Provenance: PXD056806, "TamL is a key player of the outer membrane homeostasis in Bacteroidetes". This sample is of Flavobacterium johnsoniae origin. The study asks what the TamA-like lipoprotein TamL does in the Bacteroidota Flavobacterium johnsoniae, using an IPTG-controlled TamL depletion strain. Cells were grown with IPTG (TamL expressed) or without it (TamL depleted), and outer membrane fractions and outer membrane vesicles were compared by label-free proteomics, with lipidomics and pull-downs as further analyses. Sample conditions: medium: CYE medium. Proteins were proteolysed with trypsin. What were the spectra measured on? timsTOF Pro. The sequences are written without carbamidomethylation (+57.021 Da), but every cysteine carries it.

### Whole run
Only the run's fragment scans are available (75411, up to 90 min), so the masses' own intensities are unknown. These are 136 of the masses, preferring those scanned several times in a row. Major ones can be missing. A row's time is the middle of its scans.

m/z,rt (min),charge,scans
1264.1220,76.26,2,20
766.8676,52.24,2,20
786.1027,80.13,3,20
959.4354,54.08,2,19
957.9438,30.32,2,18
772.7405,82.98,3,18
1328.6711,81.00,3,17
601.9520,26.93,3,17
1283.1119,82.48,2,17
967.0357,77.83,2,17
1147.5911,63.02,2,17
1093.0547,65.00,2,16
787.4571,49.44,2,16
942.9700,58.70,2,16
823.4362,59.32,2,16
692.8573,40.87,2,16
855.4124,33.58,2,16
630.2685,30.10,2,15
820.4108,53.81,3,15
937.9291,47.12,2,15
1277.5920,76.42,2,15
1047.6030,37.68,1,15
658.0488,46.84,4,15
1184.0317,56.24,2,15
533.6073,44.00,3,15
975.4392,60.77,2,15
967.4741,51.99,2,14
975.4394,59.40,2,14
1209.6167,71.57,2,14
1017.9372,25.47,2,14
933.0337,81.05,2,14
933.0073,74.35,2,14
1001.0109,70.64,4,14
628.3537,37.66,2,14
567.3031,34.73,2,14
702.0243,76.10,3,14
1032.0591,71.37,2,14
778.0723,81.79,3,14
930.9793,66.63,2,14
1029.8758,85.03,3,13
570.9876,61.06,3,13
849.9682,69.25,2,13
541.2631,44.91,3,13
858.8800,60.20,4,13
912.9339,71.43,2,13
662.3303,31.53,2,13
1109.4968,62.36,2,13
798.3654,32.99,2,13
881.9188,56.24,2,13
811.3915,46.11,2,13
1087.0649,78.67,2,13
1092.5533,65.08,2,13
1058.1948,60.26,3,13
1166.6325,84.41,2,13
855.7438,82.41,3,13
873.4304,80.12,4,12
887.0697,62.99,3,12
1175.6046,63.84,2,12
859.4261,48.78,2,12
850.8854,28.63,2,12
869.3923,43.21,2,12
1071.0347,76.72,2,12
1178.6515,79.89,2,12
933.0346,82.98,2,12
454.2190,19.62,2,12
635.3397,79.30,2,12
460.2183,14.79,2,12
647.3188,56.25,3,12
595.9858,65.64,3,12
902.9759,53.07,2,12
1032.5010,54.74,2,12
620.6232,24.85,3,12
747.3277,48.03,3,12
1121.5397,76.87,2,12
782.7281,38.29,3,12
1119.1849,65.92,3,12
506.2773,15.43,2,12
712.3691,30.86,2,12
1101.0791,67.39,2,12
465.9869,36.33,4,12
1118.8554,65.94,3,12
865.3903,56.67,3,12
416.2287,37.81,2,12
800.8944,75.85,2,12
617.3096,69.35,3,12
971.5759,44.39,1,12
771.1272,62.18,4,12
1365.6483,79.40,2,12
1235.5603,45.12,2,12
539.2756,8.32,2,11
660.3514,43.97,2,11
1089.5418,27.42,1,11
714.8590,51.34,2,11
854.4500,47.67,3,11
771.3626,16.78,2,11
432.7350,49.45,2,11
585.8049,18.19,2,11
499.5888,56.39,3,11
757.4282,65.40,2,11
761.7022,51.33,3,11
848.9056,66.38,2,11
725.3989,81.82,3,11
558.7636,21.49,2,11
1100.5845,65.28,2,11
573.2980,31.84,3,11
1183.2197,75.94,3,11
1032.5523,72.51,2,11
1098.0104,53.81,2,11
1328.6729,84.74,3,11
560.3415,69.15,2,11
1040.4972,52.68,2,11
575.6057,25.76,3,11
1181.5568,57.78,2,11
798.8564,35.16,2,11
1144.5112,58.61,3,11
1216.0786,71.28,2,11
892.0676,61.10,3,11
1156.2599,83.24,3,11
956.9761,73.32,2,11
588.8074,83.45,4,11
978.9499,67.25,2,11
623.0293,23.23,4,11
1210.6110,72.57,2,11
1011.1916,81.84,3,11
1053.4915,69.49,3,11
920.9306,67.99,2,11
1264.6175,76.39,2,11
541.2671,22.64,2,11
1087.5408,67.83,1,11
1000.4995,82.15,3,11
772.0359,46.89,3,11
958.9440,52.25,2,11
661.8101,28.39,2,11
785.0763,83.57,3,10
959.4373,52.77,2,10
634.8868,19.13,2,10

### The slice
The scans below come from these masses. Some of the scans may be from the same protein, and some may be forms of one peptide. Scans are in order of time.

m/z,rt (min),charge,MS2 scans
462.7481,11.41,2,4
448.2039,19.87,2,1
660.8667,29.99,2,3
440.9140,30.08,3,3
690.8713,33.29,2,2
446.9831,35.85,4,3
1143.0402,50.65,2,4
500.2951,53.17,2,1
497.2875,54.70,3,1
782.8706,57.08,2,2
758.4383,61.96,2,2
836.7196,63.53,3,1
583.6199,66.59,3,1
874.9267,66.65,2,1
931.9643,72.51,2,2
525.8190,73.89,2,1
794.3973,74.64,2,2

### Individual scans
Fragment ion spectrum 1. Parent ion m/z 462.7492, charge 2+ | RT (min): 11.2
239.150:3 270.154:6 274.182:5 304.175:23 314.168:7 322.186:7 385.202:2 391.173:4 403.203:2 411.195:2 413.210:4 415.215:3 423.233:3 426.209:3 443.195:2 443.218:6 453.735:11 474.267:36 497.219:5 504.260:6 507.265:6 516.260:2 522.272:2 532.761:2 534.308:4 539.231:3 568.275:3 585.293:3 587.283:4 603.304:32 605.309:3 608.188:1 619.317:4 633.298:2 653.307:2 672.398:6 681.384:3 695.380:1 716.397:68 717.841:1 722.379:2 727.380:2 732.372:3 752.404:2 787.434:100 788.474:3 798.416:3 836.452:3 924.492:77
Shortlist: {"HALEAEVR": "99%"}
Annotation: y2 274.18, b3-H2O 304.18, b3 322.19, parent-H2O++ 453.74, y4 474.27, b5-H2O 504.26, b5 522.27, y5-H2O 585.29, y5 603.30, b6-H2O 633.30, y6 716.40, b7-H2O 732.37, y7 787.43, parent 924.49

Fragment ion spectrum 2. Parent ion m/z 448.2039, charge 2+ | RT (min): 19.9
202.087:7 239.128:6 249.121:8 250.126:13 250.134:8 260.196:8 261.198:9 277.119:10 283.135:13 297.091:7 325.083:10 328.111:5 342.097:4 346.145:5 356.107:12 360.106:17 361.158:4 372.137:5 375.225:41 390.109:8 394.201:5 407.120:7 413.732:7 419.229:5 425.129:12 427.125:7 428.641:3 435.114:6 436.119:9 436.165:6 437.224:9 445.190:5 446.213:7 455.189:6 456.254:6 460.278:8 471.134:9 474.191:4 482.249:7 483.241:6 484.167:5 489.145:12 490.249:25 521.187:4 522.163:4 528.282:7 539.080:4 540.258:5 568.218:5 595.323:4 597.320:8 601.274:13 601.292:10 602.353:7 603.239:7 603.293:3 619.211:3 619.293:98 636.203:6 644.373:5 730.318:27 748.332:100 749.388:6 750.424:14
Shortlist: {"FEEDDLK": "50%", "FEEDDIK": "50%"}
Annotation for the leading candidate: a2 249.12, y2 260.20, b2 277.12, int EDD 360.11, y3 375.23, int EEDD 489.15, y4 490.25, b4 521.19, y5 619.29, y6-H2O 730.32, y6 748.33

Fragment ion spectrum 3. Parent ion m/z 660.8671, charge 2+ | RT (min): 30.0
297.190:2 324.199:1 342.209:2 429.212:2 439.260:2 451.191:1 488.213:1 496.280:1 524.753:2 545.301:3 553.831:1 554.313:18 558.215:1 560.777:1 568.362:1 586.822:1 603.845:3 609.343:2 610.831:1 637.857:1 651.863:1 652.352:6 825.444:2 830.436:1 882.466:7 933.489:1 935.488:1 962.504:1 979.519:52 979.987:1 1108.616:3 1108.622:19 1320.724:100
Shortlist: {"NVKPGSYTISVR": "90%"}
Annotation: b3-H2O 324.20, b3 342.21, b4 439.26, b5 496.28, y10-H2O++ 545.30, y10++ 554.31, y11++ 603.85, parent-H2O++ 651.86, parent-NH3++ 652.35, y7 825.44, y8 882.47, y9-NH3 962.50, y9 979.52, parent 1320.72

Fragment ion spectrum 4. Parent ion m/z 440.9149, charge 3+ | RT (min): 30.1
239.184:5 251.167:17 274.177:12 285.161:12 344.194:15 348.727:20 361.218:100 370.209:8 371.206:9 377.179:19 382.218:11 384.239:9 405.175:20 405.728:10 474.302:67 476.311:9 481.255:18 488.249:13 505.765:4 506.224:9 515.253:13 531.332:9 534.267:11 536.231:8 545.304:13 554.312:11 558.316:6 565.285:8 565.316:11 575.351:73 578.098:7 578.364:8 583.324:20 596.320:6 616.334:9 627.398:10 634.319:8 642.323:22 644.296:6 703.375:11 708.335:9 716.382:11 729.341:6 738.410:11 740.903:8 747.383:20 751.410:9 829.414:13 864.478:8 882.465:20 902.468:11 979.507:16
The same neutral mass as scan 3, in a different charge state and at about the same time. The peaks in common include scan 3's y8, y9 and y10++.
Shortlist: {"NVKPGSYTISVR": "99%"}
Annotation: y3-NH3 344.19, y3 361.22, int KPGS 370.21, int PGSY 405.18, y4 474.30, y9-H2O++ 481.26, int PGSYT 506.22, y10-H2O++ 545.30, y10++ 554.31, y5-NH3 558.32, b6-H2O 565.32, y5 575.35, b6 583.32, y6 738.41, b8-H2O 829.41, y8 882.47, y9 979.51

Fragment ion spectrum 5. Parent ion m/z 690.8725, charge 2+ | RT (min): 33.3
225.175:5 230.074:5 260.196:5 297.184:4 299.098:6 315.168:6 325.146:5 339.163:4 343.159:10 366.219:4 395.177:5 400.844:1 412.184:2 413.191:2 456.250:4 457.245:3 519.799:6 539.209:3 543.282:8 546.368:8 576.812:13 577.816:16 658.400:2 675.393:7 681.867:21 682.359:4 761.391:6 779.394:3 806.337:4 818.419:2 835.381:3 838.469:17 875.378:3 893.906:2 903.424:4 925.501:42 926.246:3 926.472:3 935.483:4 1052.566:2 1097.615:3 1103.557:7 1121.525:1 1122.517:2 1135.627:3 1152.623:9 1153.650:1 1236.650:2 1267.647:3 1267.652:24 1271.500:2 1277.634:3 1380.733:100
Shortlist: {"LDGGLSYETGKIK": "99%"}
Annotation: int DGG 230.07, y2 260.20, a4 315.17, b4-H2O 325.15, b4 343.16, b5 456.25, y9++ 519.80, b6 543.28, y5 546.37, y11++ 576.81, y6 675.39, parent-H2O++ 681.87, parent-NH3++ 682.36, b8 835.38, y7 838.47, y8 925.50, b11-H2O 1103.56, b11 1121.53, y11 1152.62, y12 1267.65, parent 1380.73

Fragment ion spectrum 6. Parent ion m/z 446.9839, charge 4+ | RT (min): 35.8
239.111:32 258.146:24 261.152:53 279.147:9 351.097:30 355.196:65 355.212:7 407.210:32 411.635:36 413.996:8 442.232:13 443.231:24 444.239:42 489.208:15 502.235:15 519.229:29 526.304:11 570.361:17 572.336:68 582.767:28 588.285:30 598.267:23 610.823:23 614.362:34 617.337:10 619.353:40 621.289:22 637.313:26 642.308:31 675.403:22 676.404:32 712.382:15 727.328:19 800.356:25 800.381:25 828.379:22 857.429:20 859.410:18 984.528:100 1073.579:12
Shortlist: unknown

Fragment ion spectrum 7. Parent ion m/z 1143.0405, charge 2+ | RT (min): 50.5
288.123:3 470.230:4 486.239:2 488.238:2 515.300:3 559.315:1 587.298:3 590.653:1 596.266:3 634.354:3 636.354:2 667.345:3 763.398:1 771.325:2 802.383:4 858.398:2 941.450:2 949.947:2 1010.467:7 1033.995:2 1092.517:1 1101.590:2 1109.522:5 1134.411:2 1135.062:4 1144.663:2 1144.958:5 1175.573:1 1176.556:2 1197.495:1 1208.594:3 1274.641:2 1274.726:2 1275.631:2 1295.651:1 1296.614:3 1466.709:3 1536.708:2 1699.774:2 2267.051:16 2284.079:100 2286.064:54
Shortlist: not identified
A peptide near this m/z would explain some peaks: TADVTVSGSGNSVVSCETSLTGR, 2+, precursor 1142.53. Ions: b5 488.24, y6 634.35, y7 763.40, y10 1109.52, y11 1208.59

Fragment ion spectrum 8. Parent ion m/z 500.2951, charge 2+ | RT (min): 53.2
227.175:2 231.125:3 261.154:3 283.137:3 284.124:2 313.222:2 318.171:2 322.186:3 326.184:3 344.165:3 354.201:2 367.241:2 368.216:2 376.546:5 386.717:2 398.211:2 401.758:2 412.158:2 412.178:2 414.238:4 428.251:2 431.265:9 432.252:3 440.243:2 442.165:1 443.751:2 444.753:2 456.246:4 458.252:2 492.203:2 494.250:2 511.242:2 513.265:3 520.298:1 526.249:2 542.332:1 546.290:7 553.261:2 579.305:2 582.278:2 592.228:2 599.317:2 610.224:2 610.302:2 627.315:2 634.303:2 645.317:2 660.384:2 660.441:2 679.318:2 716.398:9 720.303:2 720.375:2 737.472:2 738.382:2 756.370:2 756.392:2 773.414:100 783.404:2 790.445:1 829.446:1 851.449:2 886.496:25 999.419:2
Shortlist: {"ILGGIDLGNK": "99%"}
Annotation: b2 227.18, y2 261.15, y3 318.17, y4-NH3 414.24, y4 431.27, y9++ 443.75, y5 546.29, y7 716.40, y8-NH3 756.39, y8 773.41, y9 886.50

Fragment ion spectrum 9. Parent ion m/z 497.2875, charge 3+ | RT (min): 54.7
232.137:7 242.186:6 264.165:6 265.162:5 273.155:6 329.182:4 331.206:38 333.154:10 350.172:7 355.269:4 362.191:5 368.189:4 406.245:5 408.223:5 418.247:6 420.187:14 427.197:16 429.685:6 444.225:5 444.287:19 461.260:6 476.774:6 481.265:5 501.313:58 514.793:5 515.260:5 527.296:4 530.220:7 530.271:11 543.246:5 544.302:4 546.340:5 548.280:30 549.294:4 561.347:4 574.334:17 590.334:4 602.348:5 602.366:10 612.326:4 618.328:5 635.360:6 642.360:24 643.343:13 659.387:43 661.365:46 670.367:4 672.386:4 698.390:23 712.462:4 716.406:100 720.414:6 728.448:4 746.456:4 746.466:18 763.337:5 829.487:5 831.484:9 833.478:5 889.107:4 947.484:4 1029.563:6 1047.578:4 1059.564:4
Shortlist: {"LKGFGASIGGTGLVGR": "99%"}
Annotation: y2 232.14, b2 242.19, int GASI 329.18, y3 331.21, int GFGA 333.15, y9-H2O++ 406.25, y4 444.29, y5 501.31, a6 546.34, b6 574.33, y6 602.37, y7-NH3 642.36, y7 659.39, b7 661.37, y8-H2O 698.39, y8 716.41, y9 829.49, b9 831.48

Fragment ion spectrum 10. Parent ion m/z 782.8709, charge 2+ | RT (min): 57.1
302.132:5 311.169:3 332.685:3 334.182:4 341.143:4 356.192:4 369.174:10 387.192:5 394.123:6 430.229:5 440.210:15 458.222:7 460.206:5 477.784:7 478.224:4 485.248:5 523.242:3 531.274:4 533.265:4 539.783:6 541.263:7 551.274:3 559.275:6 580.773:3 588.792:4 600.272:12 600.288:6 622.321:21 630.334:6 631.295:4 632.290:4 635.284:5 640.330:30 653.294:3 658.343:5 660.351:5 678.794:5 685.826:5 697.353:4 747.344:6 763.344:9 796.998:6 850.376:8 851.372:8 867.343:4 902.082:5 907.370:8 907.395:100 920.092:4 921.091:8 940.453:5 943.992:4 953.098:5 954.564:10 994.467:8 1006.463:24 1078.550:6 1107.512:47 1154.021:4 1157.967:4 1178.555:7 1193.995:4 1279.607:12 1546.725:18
Shortlist: {"GEVTATVGSYDFYR": "99%"}
Annotation: b4-H2O 369.17, b4 387.19, a5 430.23, b5-H2O 440.21, b5 458.22, y3 485.25, b6-H2O 541.26, b6 559.28, y10-H2O++ 580.77, y4 600.27, y11-H2O++ 631.30, b7-H2O 640.33, b7 658.34, b8-H2O 697.35, y5 763.34, y6 850.38, y7 907.40, y8 1006.46, y9 1107.51, y10 1178.56, y11 1279.61

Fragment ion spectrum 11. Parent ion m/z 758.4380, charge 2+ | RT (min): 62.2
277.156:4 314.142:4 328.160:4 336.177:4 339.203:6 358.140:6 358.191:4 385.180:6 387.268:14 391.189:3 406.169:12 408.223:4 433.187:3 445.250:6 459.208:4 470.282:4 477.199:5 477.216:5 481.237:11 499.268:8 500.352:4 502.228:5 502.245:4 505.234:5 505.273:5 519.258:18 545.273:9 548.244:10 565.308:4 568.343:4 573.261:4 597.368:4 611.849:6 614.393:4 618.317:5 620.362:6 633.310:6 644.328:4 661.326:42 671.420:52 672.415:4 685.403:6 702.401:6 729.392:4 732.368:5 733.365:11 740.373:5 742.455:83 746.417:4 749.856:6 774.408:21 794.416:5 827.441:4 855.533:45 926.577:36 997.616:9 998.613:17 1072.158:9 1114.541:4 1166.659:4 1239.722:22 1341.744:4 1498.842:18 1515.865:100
Shortlist: {"IYGGQAAIAGNIIVR": "99%"}
Annotation: b2 277.16, int GQAA 328.16, y3 387.27, int YGGQ 406.17, y4 500.35, b5-NH3 502.23, b5 519.26, b6-NH3 573.26, y5-NH3 597.37, y13-NH3++ 611.85, y5 614.39, y13++ 620.36, b7 661.33, y6 671.42, y7 742.46, a8 746.42, b8 774.41, b9-H2O 827.44, y8 855.53, y9 926.58, y10 997.62, y13 1239.72, b14 1341.74, parent 1515.87

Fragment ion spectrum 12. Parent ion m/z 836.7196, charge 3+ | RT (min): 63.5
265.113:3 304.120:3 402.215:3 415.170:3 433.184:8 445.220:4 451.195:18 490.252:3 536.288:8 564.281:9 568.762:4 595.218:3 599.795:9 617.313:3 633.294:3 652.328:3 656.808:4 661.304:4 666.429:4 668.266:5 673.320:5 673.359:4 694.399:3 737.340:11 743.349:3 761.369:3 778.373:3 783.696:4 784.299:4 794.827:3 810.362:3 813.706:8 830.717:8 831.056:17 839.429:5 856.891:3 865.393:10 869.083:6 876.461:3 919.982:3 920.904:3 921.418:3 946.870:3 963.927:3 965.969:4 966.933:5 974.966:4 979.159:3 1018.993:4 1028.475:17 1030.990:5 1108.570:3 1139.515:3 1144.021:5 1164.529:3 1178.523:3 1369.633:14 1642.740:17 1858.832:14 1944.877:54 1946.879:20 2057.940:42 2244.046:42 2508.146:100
Shortlist: {"YTWLSQSSWGDTQEDTHITPR": "90%"}
Annotation: b3-H2O 433.18, b3 451.20, a4 536.29, b4 564.28, b5-H2O 633.29, y11++ 656.81, b6-H2O 761.37, y13++ 778.37, parent-H2O+++ 830.72, parent-NH3+++ 831.06, y7 839.43, y15-NH3++ 856.89, y15++ 865.39, y16-NH3++ 920.90, y17-H2O++ 963.93, b9 1139.52, y20-NH3++ 1164.53, b10-H2O 1178.52, y12 1369.63, y14 1642.74, y17 1944.88, y18 2057.94, y19 2244.05, parent 2508.15

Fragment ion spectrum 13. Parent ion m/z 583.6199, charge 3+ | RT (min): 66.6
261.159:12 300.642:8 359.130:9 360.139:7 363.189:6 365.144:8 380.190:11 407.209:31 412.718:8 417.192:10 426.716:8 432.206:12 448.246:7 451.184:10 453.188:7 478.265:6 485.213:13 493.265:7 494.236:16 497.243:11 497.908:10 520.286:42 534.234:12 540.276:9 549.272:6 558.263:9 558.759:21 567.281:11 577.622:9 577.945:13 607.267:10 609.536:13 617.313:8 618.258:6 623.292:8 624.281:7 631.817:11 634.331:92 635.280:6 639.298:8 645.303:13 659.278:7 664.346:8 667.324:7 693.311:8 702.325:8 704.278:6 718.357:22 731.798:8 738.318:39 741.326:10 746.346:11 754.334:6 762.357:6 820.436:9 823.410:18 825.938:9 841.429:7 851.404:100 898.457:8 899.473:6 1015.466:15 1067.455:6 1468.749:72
Shortlist: {"LEHWGDLYTNITMR": "99%"}
Annotation: b3 380.19, y3 407.21, int EHW 453.19, y4 520.29, b9++ 558.26, parent-H2O+++ 577.62, parent-NH3+++ 577.95, y5-NH3 617.31, b5 623.29, y5 634.33, y6-NH3 718.36, b6 738.32, a7 823.41, b7 851.40, y7 898.46

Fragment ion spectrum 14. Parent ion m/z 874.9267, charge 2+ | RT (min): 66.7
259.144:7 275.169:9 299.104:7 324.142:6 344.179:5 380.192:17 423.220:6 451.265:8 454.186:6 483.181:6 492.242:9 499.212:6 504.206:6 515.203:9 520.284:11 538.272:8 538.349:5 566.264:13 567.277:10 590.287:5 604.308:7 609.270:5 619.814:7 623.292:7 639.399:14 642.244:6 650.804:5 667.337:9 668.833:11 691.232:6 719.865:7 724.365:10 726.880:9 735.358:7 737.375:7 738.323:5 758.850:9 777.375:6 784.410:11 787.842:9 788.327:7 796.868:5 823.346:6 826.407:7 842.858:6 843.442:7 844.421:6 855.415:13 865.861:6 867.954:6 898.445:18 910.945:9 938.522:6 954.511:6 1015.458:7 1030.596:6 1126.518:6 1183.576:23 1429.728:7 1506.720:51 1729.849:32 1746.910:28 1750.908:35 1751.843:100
Same neutral mass as scan 13, at another charge and at about the same time. Recurring here: that scan's b3, b5, b6, y4 and y7.
Shortlist: {"LEHWGDLYTNITMR": "99%"}
Annotation: b3 380.19, int LYTN 492.24, y4 520.28, b4 566.26, b5 623.29, b6 738.32, y7 898.45, y10 1183.58, y12 1506.72

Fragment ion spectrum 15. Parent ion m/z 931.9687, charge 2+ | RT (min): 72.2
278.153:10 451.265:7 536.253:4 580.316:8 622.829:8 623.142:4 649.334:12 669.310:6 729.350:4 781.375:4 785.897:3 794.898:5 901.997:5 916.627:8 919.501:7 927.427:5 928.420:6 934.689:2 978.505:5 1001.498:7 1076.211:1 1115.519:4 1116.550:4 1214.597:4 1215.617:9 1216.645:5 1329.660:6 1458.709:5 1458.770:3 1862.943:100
Shortlist: {"LYQMIVDYEKELYR": "90%"}
Annotation: y3 451.27, b4 536.25, y4 580.32, b5 649.33, y8 1115.52, y9 1214.60, y11 1458.71

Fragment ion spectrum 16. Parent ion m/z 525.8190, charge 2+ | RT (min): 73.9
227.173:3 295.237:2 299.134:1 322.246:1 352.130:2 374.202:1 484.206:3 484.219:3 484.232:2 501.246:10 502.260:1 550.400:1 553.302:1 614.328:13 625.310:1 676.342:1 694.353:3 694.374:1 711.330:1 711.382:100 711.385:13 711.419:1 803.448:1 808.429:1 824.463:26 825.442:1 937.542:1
Shortlist: {"LLLPLYYR": "99%"}
Annotation: b2 227.17, b3-H2O 322.25, y3-NH3 484.22, y3 501.25, b5 550.40, y4 614.33, y5-NH3 694.35, y5 711.38, y6 824.46, y7 937.54

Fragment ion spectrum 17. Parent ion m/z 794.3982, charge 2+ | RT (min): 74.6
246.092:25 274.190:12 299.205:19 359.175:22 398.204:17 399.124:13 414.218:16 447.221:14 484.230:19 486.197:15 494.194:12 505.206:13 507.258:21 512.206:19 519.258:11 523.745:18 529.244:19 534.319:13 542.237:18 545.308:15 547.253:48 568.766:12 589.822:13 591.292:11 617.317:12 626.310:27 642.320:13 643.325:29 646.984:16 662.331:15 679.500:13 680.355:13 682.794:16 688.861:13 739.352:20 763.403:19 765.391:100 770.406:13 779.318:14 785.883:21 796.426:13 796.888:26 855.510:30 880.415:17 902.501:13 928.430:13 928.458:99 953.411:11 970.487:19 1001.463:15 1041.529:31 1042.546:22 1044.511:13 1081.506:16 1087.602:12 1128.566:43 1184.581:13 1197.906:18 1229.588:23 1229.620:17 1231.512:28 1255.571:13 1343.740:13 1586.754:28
Shortlist: {"MNLTSIYGYIEQR": "99%"}
Annotation: b2 246.09, b3 359.18, a5 519.26, b5-H2O 529.24, y4 545.31, b5 547.25, b6-H2O 642.32, y6 765.39, parent-NH3++ 785.88, b8 880.42, y7 928.46, y8 1041.53, y9 1128.57, y10 1229.62

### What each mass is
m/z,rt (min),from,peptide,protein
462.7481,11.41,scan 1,HALEAEVR,Glutamine--tRNA ligase (A5FL79)
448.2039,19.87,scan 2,FEEDDLK (I or L uncertain),Glutamine--tRNA ligase (A5FL79)
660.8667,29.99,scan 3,NVKPGSYTISVR,TonB-dependent siderophore receptor (A5FEN2)
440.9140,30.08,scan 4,NVKPGSYTISVR,TonB-dependent siderophore receptor (A5FEN2)
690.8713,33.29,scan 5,LDGGLSYETGKIK,TonB-dependent siderophore receptor (A5FEN2)
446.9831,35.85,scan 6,not assigned,-
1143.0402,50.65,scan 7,not assigned,-
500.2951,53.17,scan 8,ILGGIDLGNK,TonB-dependent siderophore receptor (A5FEN2)
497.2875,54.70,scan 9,LKGFGASIGGTGLVGR,TonB-dependent siderophore receptor (A5FEN2)
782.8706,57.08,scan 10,GEVTATVGSYDFYR,TonB-dependent siderophore receptor (A5FEN2)
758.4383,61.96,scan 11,IYGGQAAIAGNIIVR,rpmA
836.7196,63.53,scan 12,YTWLSQSSWGDTQEDTHITPR,TonB-dependent siderophore receptor (A5FEN2)
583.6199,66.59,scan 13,LEHWGDLYTNITMR,TonB-dependent siderophore receptor (A5FEN2)
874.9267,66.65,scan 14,LEHWGDLYTNITMR,TonB-dependent siderophore receptor (A5FEN2)
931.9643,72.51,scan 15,LYQMIVDYEKELYR,Outer membrane protein-like protein (A5FFD1)
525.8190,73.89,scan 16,LLLPLYYR,Na+/proline symporter (A0A1M5J4D0)
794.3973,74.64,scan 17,MNLTSIYGYIEQR,Na+/proline symporter (A0A1M5J4D0)

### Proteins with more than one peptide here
- Scans 1 and 2: 2 peptides of Glutamine--tRNA ligase (Fjoh_1012, A5FL79). These scans cover residues 468-475 and 636-642 of its 705 residues.
- Scans 3, 4, 5, 8, 9, 10, 12, 13 and 14: 7 peptides of TonB-dependent siderophore receptor (Fjoh_3320, A5FEN2). These scans cover residues 67-78, 172-185, 249-262, 457-466, 544-564, 718-733 and 751-763 of its 807 residues.
- Scans 16 and 17: 2 peptides of Na+/proline symporter (SAMN05444388_102380, A0A1M5J4D0). These scans cover residues 94-114 of its 501 residues.